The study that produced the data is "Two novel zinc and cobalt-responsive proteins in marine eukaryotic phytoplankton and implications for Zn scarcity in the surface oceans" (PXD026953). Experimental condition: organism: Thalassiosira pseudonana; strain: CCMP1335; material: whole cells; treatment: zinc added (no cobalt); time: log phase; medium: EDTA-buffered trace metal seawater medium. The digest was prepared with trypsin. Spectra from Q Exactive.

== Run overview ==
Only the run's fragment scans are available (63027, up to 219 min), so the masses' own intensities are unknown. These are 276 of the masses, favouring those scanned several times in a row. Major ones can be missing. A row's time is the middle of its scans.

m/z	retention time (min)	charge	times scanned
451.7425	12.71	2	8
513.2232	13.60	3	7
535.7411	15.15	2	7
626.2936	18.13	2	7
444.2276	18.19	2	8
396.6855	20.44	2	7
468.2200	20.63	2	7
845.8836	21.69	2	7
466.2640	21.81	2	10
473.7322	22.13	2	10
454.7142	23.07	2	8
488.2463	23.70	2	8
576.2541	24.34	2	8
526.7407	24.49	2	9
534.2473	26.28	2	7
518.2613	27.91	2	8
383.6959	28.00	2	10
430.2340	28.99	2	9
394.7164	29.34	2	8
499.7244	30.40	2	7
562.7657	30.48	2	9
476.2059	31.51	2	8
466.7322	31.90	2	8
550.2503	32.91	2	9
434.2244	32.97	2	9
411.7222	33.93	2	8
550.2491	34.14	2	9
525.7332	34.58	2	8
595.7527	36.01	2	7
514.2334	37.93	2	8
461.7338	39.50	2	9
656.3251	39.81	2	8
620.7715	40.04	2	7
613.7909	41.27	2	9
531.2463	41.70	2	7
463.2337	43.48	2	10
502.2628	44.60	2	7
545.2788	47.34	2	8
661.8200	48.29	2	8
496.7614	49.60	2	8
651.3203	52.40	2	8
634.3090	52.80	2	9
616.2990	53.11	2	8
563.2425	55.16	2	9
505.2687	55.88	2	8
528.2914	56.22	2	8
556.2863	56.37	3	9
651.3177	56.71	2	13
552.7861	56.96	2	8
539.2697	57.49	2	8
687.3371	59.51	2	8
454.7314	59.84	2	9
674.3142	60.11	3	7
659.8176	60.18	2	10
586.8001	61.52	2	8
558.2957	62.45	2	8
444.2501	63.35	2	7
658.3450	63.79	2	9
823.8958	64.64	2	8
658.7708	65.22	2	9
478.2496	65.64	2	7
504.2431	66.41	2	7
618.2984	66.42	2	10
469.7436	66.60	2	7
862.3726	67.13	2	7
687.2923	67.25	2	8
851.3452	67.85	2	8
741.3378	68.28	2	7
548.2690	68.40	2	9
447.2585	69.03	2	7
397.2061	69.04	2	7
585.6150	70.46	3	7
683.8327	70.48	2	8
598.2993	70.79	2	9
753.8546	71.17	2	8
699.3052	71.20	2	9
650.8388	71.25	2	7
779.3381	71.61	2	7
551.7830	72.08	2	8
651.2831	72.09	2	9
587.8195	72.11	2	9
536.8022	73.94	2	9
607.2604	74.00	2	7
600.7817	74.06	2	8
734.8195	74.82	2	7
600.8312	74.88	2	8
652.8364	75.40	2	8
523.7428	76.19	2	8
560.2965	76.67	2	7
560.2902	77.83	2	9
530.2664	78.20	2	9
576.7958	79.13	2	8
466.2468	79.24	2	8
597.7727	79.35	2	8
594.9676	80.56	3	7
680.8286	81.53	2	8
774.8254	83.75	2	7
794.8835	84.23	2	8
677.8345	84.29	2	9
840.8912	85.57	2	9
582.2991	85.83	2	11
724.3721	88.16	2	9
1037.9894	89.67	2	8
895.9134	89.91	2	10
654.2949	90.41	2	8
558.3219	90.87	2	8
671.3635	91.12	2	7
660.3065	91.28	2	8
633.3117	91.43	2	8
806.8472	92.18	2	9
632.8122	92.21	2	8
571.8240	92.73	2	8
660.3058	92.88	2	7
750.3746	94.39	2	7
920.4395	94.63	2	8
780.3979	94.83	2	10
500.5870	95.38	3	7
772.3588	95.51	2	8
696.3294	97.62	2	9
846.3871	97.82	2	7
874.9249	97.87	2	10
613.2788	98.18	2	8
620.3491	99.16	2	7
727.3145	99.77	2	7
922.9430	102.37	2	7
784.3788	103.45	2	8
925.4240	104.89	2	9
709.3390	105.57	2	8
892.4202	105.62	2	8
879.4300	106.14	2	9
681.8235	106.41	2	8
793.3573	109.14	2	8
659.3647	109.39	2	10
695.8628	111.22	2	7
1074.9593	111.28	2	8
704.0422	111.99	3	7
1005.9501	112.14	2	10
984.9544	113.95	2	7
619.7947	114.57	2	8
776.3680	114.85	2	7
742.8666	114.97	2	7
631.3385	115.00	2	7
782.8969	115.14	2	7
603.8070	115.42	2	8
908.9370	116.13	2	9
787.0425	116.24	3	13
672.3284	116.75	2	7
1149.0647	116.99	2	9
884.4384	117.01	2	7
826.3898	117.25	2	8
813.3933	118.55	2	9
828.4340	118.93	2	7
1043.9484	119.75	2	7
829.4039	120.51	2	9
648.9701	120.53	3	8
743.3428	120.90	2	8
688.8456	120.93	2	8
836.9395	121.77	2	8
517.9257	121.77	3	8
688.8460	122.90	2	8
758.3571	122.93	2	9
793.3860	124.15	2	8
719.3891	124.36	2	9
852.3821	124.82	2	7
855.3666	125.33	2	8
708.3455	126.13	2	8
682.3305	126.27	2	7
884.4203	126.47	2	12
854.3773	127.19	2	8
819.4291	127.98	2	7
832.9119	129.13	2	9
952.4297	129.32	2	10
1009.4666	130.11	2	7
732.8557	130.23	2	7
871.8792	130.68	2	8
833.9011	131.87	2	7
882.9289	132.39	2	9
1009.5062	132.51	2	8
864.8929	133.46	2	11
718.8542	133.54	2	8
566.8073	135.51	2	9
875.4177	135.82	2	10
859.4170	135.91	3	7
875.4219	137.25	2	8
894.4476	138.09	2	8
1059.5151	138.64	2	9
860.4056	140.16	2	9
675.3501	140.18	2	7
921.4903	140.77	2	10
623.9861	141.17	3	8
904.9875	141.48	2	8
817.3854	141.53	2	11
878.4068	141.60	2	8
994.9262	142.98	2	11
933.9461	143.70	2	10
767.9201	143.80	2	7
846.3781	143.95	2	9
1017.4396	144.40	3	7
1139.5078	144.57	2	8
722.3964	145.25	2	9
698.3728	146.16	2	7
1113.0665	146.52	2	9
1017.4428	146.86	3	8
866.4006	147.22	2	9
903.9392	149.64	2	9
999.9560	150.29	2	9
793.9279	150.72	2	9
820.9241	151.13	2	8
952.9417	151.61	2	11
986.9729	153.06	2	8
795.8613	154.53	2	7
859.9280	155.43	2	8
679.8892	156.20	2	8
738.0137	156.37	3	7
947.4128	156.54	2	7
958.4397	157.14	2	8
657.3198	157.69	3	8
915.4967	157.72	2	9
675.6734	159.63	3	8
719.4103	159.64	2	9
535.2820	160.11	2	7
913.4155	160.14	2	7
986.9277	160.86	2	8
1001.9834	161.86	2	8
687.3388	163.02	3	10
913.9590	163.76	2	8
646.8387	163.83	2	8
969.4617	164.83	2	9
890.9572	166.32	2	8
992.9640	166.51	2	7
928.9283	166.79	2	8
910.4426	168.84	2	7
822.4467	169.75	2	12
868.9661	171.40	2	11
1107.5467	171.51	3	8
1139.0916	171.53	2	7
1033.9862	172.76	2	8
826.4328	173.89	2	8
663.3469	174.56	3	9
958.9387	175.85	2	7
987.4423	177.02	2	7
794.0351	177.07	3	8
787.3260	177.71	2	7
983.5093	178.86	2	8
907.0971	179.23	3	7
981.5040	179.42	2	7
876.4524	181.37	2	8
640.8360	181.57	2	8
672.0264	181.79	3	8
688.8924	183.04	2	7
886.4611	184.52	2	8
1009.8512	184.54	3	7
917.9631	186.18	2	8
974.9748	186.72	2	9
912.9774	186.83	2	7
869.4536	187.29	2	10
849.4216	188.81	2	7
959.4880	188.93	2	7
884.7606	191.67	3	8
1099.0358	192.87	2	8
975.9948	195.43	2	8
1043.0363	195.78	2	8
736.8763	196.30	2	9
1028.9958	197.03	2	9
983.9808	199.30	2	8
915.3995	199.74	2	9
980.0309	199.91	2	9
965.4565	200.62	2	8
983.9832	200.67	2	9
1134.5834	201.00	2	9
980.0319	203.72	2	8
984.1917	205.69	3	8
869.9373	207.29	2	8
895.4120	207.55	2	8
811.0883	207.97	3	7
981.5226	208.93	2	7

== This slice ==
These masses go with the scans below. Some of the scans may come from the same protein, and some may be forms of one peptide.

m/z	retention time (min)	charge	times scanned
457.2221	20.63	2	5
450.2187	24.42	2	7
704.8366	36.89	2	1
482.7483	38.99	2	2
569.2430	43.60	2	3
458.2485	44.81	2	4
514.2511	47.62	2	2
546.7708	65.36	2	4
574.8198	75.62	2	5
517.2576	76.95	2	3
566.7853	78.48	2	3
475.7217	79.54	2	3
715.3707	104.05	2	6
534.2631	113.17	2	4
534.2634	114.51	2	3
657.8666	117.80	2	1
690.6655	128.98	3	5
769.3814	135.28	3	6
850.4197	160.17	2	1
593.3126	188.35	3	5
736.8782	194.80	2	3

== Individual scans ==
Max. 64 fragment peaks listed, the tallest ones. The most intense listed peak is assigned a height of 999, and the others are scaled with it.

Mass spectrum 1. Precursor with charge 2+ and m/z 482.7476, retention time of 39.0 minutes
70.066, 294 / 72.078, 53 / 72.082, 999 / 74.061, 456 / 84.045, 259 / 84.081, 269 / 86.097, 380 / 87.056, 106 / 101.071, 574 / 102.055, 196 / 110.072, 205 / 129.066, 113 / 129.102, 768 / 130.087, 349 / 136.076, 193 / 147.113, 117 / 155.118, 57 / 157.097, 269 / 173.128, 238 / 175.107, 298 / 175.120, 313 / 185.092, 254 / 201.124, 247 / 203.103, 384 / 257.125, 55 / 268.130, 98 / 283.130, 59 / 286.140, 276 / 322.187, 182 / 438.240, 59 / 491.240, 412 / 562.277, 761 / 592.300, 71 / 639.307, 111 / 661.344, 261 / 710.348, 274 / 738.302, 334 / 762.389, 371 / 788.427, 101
Possible identities:
1. TTTVAGVC[Carbamidomethyl]R [confident, 99%]
Peak identities: 72.082 (Imm-V); 129.102 (internal GV-CO); 562.277 (y5); 101.071 (internal AG-CO); 74.061 (a1); 491.240 (y4); 203.103 (b2); 762.389 (y7); 175.120 (y1); 175.107 (a2); 286.140 (b3-H2O); 157.097 (internal GV); 661.344 (y6); 185.092 (b2-H2O); 201.124 (internal TV); 173.128 (internal TV-CO); 129.066 (internal AG)

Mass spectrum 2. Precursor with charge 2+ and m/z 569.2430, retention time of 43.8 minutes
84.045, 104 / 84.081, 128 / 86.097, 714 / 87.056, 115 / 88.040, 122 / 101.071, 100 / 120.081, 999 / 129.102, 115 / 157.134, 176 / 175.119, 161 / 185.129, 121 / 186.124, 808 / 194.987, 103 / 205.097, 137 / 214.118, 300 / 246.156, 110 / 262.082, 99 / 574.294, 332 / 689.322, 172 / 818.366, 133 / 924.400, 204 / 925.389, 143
Possible identities:
1. FGDEDGAAEAR [confident, 99%]
Peak identities: 120.081 (Imm-F); 574.294 (y6); 689.322 (y7); 175.119 (y1); 205.097 (b2); 818.366 (y8); 88.040 (Imm-D); 246.156 (y2); 84.045 (Imm-E-H2O)

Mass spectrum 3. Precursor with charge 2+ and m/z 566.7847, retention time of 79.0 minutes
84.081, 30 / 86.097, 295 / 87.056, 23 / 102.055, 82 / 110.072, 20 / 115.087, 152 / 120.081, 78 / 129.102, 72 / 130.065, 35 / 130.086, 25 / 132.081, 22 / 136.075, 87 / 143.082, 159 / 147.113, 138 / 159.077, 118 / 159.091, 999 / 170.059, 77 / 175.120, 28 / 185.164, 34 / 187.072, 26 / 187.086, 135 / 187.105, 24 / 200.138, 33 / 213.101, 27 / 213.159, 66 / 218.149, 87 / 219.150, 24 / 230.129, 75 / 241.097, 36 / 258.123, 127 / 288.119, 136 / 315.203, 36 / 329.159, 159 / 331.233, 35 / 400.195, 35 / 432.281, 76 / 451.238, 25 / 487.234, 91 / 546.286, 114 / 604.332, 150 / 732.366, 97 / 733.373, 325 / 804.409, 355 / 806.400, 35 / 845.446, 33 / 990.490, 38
Possible identities:
1. AAWAEGDTLAK [confident, 99%]
Peak identities: 159.091 (Imm-W); 804.409 (y8); 733.373 (y7); 86.097 (Imm-L/I); 143.082 (b2); 329.159 (b3); 115.087 (a2); 604.332 (y6); 147.113 (y1); 258.123 (internal AW); 159.077 (internal EG-CO); 487.234 (y9-NH3²⁺); 218.149 (y2); 102.055 (Imm-E); 432.281 (y4); 230.129 (internal AW-CO); 129.102 (y1-H2O); 990.490 (y9); 331.233 (y3); 400.195 (b4); 200.138 (y2-H2O); 84.081 (Imm-K-NH3); 187.072 (internal EG); 130.086 (y1-NH3)

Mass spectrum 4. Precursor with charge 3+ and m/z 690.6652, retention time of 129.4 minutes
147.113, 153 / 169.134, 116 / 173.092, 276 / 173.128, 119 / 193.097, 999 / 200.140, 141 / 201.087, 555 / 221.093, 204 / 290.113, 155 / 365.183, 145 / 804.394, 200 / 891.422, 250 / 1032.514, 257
Possible identities:
1. GYSIAKPDAEFSNPVESMK [fairly confident, 90%]
Peak identities: 193.097 (a2); 201.087 (internal AE); 173.092 (internal AE-CO); 1032.514 (b10); 891.422 (y8); 221.093 (b2); 804.394 (y7); 290.113 (b3-H2O); 147.113 (y1); 365.183 (y3); 200.140 (internal AK)

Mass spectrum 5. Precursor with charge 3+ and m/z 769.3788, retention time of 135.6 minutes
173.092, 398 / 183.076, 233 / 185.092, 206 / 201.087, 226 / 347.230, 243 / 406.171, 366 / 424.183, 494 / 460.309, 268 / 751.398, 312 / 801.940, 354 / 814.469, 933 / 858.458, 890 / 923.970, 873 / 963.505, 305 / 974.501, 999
Possible identities:
1. EAGTTMDVC[Carbamidomethyl]ASQLKPAADILSK [fairly confident, 90%]
Peak identities: 974.501 (y18²⁺); 814.469 (y8); 858.458 (y16²⁺); 923.970 (y17²⁺); 173.092 (a2); 751.398 (y14²⁺); 460.309 (y4); 347.230 (y3); 183.076 (b2-H2O); 201.087 (b2)

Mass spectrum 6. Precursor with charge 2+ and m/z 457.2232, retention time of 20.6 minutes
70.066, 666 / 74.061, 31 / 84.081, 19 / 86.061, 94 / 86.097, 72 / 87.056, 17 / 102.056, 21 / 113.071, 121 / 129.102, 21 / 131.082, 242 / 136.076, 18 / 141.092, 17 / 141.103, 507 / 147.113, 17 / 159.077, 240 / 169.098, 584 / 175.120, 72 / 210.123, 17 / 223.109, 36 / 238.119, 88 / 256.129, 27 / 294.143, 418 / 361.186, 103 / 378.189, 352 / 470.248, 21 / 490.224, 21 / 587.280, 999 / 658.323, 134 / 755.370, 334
Possible identities:
1. GTPAPEGER [confident, 99%]
Peak identities: 587.280 (y5); 70.066 (Imm-P); 169.098 (internal PA); 141.103 (internal PA-CO); 294.143 (y5²⁺); 378.189 (y7²⁺); 755.370 (y7); 131.082 (a2); 159.077 (b2); 658.323 (y6); 361.186 (y3); 238.119 (b3-H2O); 175.120 (y1); 74.061 (Imm-T); 256.129 (b3); 102.056 (Imm-E); 490.224 (y4)

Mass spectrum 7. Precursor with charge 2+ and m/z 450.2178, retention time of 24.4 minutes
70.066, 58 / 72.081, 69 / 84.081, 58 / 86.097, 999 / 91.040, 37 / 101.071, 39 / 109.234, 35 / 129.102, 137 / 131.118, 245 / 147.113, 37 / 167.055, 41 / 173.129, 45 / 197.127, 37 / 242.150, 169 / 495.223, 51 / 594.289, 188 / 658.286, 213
Possible identities:
1. IQYGGSM[Oxidation]K [fairly confident, 90%]
Peak identities: 86.097 (Imm-L/I); 658.286 (y6); 594.289 (y6-CH4SO); 242.150 (b2); 129.102 (y1-H2O); 84.081 (Imm-K-NH3); 495.223 (y5); 101.071 (Imm-Q); 147.113 (y1)

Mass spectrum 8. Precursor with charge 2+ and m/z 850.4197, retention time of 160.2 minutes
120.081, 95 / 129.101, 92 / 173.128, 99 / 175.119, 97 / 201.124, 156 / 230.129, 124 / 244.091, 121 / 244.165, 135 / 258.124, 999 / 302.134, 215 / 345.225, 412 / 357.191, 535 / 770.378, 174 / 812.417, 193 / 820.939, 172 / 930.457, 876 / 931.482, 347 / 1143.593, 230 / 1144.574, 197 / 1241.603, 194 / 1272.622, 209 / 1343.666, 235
Possible identities:
1. AWVAENVGQDVADAVR [fairly confident, 90%]
Peak identities: 258.124 (b2); 930.457 (y9); 357.191 (b3); 345.225 (y3); 1343.666 (y13); 1143.593 (y11); 1272.622 (y12); 770.378 (b7); 230.129 (a2); 244.091 (internal EN); 175.119 (y1)

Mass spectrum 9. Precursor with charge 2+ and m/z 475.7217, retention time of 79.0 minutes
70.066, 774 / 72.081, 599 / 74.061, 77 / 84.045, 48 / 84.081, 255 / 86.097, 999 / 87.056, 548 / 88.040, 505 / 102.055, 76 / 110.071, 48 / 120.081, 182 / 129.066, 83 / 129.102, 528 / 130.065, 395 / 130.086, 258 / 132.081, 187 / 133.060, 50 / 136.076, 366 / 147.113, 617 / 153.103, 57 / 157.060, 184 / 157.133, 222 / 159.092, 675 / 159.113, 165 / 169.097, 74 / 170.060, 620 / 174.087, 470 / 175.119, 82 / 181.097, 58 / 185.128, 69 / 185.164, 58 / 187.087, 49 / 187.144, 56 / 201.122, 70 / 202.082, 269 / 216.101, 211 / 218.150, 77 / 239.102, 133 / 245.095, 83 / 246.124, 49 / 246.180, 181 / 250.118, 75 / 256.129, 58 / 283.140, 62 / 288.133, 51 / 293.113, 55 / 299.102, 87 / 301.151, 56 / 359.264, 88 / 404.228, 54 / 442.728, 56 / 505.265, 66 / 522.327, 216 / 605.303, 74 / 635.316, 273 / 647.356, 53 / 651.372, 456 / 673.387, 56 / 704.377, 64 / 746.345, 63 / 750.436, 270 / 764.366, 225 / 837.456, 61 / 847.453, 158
Possible identities:
1. WEGSSWAK [confident, 98%]
Peak identities: 159.092 (Imm-W); 147.113 (y1); 129.102 (y1-H2O); 635.316 (y6); 130.086 (y1-NH3); 84.081 (Imm-K-NH3); 764.366 (y7); 218.150 (y2); 102.055 (Imm-E); 201.122 (y2-NH3); 746.345 (y7-H2O); 404.228 (y3); 288.133 (a2); 84.045 (Imm-E-H2O)
Further peaks fit a co-eluting peptide: NSVEYLVK/2 at m/z 476.26, with 202.082 (b2); 246.180 (y2); 301.151 (b3); 359.264 (y3); 522.327 (y4); 651.372 (y5); 750.436 (y6)

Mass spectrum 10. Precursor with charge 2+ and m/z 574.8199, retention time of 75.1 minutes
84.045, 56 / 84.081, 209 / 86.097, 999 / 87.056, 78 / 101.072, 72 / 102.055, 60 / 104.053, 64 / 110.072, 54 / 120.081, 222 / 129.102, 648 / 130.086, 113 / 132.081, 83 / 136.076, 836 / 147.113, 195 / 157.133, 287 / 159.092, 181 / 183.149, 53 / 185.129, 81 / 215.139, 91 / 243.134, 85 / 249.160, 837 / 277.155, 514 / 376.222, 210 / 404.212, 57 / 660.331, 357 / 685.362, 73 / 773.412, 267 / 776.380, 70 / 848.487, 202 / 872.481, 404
Possible identities:
1. YIVLGAQQEK [leaning, 80%]
2. YIVIGAQQEK [doubtful, 15%]
These differ only by I and L, which have the same mass.
Peak identities for the leading candidate: 86.097 (Imm-L/I); 249.160 (a2); 136.076 (Imm-Y); 129.102 (y1-H2O); 277.155 (b2); 872.481 (y8); 660.331 (y6); 773.412 (y7); 376.222 (b3); 84.081 (Imm-K-NH3); 147.113 (y1); 130.086 (y1-NH3); 101.072 (Imm-Q); 102.055 (Imm-E); 404.212 (y3); 84.045 (Imm-E-H2O)

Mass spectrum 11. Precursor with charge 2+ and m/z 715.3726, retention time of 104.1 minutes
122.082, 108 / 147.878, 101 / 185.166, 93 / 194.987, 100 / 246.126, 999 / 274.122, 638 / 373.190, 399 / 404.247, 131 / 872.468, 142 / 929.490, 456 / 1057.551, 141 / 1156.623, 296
Possible identities:
1. C[Carbamidomethyl]LVQGPEEITGVK [fairly confident, 90%]
Peak identities: 246.126 (a2); 274.122 (b2); 929.490 (y9); 373.190 (b3); 1156.623 (y11); 872.468 (y8); 1057.551 (y10); 404.247 (y4)

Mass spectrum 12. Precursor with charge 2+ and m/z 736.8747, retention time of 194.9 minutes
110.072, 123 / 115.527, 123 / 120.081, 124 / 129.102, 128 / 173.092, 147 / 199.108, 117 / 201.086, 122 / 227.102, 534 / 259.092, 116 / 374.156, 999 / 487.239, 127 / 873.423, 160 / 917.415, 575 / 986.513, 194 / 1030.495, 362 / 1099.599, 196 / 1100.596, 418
Possible identities:
1. AELGAFHFILPEE [fairly confident, 90%]
Peak identities: 374.156 (y3); 227.102 (internal PE); 1099.599 (b10); 986.513 (b9); 873.423 (b8); 173.092 (a2); 487.239 (y4); 120.081 (Imm-F); 110.072 (Imm-H); 201.086 (b2); 199.108 (internal PE-CO); 259.092 (y2-H2O)

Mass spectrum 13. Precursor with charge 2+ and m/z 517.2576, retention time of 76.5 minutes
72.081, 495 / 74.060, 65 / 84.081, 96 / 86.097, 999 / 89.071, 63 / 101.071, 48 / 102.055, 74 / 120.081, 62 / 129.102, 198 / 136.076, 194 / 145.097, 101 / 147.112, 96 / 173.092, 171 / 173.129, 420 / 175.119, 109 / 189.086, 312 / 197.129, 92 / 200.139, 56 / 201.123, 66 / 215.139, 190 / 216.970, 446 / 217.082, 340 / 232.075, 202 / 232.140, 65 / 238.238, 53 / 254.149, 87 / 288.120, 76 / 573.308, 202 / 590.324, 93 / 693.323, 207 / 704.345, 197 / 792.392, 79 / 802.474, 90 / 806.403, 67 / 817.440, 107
Possible identities:
1. SELMNNLGR [confident, 99%]
Peak identities: 86.097 (Imm-L/I); 217.082 (b2); 189.086 (a2); 573.308 (y5); 704.345 (y6); 175.119 (y1); 817.440 (y7); 102.055 (Imm-E); 232.140 (y2)

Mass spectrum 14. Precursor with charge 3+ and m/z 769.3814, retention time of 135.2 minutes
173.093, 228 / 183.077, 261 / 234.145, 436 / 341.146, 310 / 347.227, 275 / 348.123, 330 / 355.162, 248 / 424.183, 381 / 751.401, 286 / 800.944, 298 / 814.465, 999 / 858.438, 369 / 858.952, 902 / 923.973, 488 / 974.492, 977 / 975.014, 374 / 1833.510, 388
Same precursor as scan 5 and at about the same time. The peaks in common include scan 5's y3, y8, y14²⁺, y16²⁺, y17²⁺ and y18²⁺.
Possible identities:
1. EAGTTMDVC[Carbamidomethyl]ASQLKPAADILSK [fairly confident, 90%]
Peak identities: 814.465 (y8); 974.492 (y18²⁺); 923.973 (y17²⁺); 234.145 (y2); 858.438 (y16²⁺); 348.123 (internal TMD); 341.146 (b4-H2O); 800.944 (y15²⁺); 751.401 (y14²⁺); 347.227 (y3); 183.077 (b2-H2O); 355.162 (internal PAAD); 173.093 (a2)

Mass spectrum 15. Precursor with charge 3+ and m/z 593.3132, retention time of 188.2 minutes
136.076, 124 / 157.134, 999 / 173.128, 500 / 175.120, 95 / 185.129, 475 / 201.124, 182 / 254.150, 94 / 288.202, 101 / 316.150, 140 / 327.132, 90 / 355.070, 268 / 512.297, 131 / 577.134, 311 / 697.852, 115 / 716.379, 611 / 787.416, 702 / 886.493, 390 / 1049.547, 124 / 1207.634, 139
Possible identities: unassigned

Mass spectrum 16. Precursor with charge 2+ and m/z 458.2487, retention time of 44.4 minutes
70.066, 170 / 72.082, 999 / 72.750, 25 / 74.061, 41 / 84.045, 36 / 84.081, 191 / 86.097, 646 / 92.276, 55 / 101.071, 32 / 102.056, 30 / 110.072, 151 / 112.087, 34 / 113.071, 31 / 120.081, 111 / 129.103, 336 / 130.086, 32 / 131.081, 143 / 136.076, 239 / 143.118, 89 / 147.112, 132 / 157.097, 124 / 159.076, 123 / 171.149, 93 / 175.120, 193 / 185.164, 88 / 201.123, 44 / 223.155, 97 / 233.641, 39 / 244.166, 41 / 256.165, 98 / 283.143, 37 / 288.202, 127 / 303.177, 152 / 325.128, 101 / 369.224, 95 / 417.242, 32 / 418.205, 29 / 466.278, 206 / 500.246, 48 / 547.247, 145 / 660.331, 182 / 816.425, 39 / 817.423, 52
Possible identities:
1. VGVIEDQR [confident, 99%]
Peak identities: 72.082 (Imm-V); 86.097 (Imm-L/I); 129.103 (a2); 175.120 (y1); 660.331 (y5); 303.177 (y2); 547.247 (y4); 157.097 (b2); 256.165 (b3); 816.425 (y7); 84.045 (Imm-E-H2O); 112.087 (Imm-R-NH3); 101.071 (Imm-Q); 102.056 (Imm-E); 418.205 (y3)

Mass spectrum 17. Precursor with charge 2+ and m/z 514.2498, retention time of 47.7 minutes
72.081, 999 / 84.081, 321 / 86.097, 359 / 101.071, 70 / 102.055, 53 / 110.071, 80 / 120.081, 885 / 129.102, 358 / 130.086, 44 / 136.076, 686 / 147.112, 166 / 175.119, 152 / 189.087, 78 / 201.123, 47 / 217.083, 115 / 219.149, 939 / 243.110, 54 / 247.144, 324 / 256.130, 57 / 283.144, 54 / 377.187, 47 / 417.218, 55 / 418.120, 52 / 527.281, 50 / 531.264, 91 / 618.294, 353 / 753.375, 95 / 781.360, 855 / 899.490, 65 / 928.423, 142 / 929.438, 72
Possible identities:
1. VFYSNNGAR [confident, 99%]
Peak identities: 72.081 (Imm-V); 219.149 (a2); 120.081 (Imm-F); 781.360 (y7); 136.076 (Imm-Y); 618.294 (y6); 247.144 (b2); 175.119 (y1); 928.423 (y8); 531.264 (y5); 417.218 (y4); 243.110 (internal NGA)

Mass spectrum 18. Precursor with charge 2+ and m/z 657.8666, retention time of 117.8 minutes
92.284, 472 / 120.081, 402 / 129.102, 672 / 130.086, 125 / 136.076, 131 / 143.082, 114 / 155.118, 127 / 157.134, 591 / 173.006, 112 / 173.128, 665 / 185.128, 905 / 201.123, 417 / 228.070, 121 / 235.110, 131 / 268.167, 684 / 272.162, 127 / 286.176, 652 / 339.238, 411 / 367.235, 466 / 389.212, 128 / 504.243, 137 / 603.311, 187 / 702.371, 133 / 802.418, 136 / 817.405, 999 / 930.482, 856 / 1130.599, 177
Possible identities:
1. LATVIDVVDQNK [confident, 99%]
Peak identities: 817.405 (y7); 185.128 (b2); 930.482 (y8); 268.167 (b3-H2O); 129.102 (y1-H2O); 173.128 (internal TV-CO); 286.176 (b3); 157.134 (a2); 367.235 (b4-H2O); 201.123 (internal TV); 603.311 (y5); 1130.599 (y10); 504.243 (y4); 702.371 (y6); 389.212 (y3); 272.162 (internal ATV); 130.086 (y1-NH3)

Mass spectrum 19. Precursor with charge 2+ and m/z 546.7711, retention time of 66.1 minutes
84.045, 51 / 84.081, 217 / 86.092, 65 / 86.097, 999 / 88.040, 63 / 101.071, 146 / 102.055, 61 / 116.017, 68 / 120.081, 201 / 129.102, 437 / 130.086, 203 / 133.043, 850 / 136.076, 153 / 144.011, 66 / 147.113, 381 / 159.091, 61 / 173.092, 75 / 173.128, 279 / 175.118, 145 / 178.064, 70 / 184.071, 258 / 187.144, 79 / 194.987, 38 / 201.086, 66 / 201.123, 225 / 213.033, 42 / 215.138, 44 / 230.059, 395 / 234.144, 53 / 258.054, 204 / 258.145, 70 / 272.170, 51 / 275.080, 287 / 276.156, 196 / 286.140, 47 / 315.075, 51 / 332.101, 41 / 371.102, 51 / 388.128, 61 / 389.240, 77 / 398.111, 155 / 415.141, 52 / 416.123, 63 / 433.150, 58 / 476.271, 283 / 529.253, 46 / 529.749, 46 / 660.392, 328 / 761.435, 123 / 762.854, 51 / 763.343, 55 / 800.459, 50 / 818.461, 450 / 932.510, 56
Possible identities:
1. C[Carbamidomethyl]NGTIASLEK [confident, 99%]
Peak identities: 86.097 (Imm-L/I); 133.043 (a1); 818.461 (y8); 129.102 (y1-H2O); 147.113 (y1); 660.392 (y6); 275.080 (b2); 476.271 (y4); 173.128 (internal SL-CO); 201.123 (internal SL); 84.081 (Imm-K-NH3); 258.054 (b2-NH3); 130.086 (y1-NH3); 276.156 (y2); 761.435 (y7); 187.144 (internal TI-CO); 389.240 (y3); 258.145 (y2-H2O); 416.123 (b4-NH3); 102.055 (Imm-E); 433.150 (b4); 932.510 (y9); 415.141 (b4-H2O); 84.045 (Imm-E-H2O); 315.075 (b3-NH3); 800.459 (y8-H2O); 215.138 (internal TI); 332.101 (b3)

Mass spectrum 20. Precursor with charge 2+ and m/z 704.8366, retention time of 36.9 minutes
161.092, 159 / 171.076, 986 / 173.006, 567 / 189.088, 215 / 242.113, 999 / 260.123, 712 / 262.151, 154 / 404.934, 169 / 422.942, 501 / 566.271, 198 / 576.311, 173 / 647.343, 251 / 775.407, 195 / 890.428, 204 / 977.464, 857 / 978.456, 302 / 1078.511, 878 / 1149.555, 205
Possible identities:
1. STAATSDQANSLSR [confident, 99%]
Peak identities: 242.113 (b3-H2O); 171.076 (b2-H2O); 1078.511 (y10); 977.464 (y9); 260.123 (b3); 647.343 (y6); 189.088 (b2); 1149.555 (y11); 890.428 (y8); 566.271 (y11-H2O²⁺); 775.407 (y7); 576.311 (y5); 161.092 (a2); 262.151 (y2)

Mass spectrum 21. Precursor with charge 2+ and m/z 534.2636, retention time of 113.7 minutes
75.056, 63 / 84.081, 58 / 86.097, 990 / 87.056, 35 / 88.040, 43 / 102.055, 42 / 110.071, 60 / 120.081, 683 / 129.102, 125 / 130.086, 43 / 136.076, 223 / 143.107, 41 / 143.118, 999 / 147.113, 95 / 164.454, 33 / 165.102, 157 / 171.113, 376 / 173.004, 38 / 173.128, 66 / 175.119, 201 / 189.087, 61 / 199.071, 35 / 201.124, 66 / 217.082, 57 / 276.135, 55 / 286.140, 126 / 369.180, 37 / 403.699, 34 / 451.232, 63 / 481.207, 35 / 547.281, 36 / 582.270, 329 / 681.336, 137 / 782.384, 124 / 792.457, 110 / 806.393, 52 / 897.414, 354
Possible identities:
1. GIDTVMFER [confident, 99%]
Peak identities: 143.118 (a2); 86.097 (Imm-L/I); 120.081 (Imm-F); 171.113 (b2); 897.414 (y7); 582.270 (y4); 175.119 (y1); 681.336 (y5); 286.140 (b3); 782.384 (y6); 201.124 (internal TV); 173.128 (internal TV-CO); 451.232 (y3); 189.087 (internal DT-CO); 217.082 (internal DT); 88.040 (Imm-D); 102.055 (Imm-E); 369.180 (b4-H2O); 199.071 (internal DT-H2O)

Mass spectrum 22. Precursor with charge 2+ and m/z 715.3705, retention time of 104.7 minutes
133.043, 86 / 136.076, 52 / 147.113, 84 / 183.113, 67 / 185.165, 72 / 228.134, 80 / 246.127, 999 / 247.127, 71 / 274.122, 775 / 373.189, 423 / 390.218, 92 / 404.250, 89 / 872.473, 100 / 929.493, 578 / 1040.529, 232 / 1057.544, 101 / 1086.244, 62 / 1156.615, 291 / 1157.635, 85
Same precursor as scan 11. The peaks in common include that scan's b2, b3, y4, y8, y9, y10 and y11.
Possible identities:
1. C[Carbamidomethyl]LVQGPEEITGVK [confident, 99%]
Peak identities: 246.127 (a2); 274.122 (b2); 929.493 (y9); 373.189 (b3); 1156.615 (y11); 1040.529 (y10-NH3); 1057.544 (y10); 872.473 (y8); 404.250 (y4); 133.043 (a1); 147.113 (y1); 228.134 (internal VQ)

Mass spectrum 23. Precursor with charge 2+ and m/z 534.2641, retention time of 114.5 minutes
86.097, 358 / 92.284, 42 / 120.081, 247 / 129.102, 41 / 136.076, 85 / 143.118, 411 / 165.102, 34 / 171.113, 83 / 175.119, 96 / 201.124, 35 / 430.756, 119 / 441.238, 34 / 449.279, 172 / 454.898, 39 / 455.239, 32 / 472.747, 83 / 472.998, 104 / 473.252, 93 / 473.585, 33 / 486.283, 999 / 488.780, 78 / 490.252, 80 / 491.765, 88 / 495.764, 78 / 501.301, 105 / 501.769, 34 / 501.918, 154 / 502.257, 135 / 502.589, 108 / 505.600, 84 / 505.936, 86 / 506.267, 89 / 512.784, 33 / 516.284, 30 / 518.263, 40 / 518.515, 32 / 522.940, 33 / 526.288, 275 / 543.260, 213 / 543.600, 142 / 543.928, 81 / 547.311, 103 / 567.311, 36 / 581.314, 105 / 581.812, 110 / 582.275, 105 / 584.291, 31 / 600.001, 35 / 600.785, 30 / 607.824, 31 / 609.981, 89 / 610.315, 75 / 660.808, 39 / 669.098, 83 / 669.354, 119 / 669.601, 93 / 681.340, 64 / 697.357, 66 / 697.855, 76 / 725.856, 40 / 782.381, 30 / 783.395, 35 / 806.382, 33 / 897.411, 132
Same precursor as scan 21. The peaks in common include that scan's b2, y1, y4, y5, y6 and y7.
Possible identities:
1. GIDTVMFER [confident, 99%]
Peak identities: 143.118 (a2); 86.097 (Imm-L/I); 120.081 (Imm-F); 897.411 (y7); 582.275 (y4); 175.119 (y1); 171.113 (b2); 681.340 (y5); 782.381 (y6)

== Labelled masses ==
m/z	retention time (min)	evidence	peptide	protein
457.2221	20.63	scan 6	GTPAPEGER	TPI2
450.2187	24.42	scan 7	IQYGGSM[Oxidation]K	TPI2
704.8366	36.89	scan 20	STAATSDQANSLSR	FAD-binding PCMH-type domain-containing protein (B8LE89)
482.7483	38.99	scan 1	TTTVAGVC[Carbamidomethyl]R	FAD-binding PCMH-type domain-containing protein (B8LE89)
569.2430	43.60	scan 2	FGDEDGAAEAR	ApaG domain-containing protein (B8C306)
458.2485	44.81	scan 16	VGVIEDQR	Heat shock protein (B8BY36)
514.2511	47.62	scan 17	VFYSNNGAR	Geranylgeranyl diphosphate reductase, chloroplastic (B8CDB3)
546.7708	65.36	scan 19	C[Carbamidomethyl]NGTIASLEK	TPI2
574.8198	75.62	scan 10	YIVLGAQQEK (I or L uncertain)	Prohibitin (B8BS69)
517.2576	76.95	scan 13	SELMNNLGR	Heat shock protein (B8BY36)
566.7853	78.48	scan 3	AAWAEGDTLAK	RL14
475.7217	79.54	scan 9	WEGSSWAK	RL14
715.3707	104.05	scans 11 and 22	C[Carbamidomethyl]LVQGPEEITGVK	RL14
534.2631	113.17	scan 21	GIDTVMFER	Geranylgeranyl diphosphate reductase, chloroplastic (B8CDB3)
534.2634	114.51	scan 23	GIDTVMFER	Geranylgeranyl diphosphate reductase, chloroplastic (B8CDB3)
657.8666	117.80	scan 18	LATVIDVVDQNK	RL14
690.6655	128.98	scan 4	GYSIAKPDAEFSNPVESMK	Geranylgeranyl diphosphate reductase, chloroplastic (B8CDB3)
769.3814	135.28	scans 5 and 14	EAGTTMDVC[Carbamidomethyl]ASQLKPAADILSK	TPI2
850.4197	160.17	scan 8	AWVAENVGQDVADAVR	TPI2
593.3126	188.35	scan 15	unknown	-
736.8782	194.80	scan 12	AELGAFHFILPEE	ApaG domain-containing protein (B8C306)

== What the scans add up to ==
- Scans 1 and 20: 2 peptides of FAD-binding PCMH-type domain-containing protein (THAPSDRAFT_bd1810, B8LE89, Thalassiosira pseudonana). These scans cover residues 330-338 and 569-582 of its 737 residues.
- Scans 2 and 12: 2 peptides of ApaG domain-containing protein (THAPSDRAFT_22763, B8C306, Thalassiosira pseudonana). These scans cover residues 185-195 and 814-826 of its 826 residues.
- Scans 3, 9, 11, 18 and 22: 4 peptides of RL14, ribosomal protein 14 60S large ribosomal subunit (RL14, B8BUA7, Thalassiosira pseudonana). These scans cover residues 24-48 and 77-95 of its 134 residues.
- Scans 4, 17, 21 and 23: 3 peptides of Geranylgeranyl diphosphate reductase, chloroplastic (THAPSDRAFT_10234, B8CDB3, Thalassiosira pseudonana). These scans cover residues 26-34, 351-359 and 406-424 of its 426 residues.
- Scans 5, 6, 7, 8, 14 and 19: 5 peptides of Triosephosphate isomerase (TPI2, B5YLS7, Thalassiosira pseudonana). These scans cover residues 16-24, 34-43, 159-180 and 216-239 of its 276 residues.
- Scans 13 and 16: 2 peptides of Heat shock protein (THAPSDRAFT_268500, B8BY36, Thalassiosira pseudonana). These scans cover residues 152-160 and 477-484 of its 770 residues.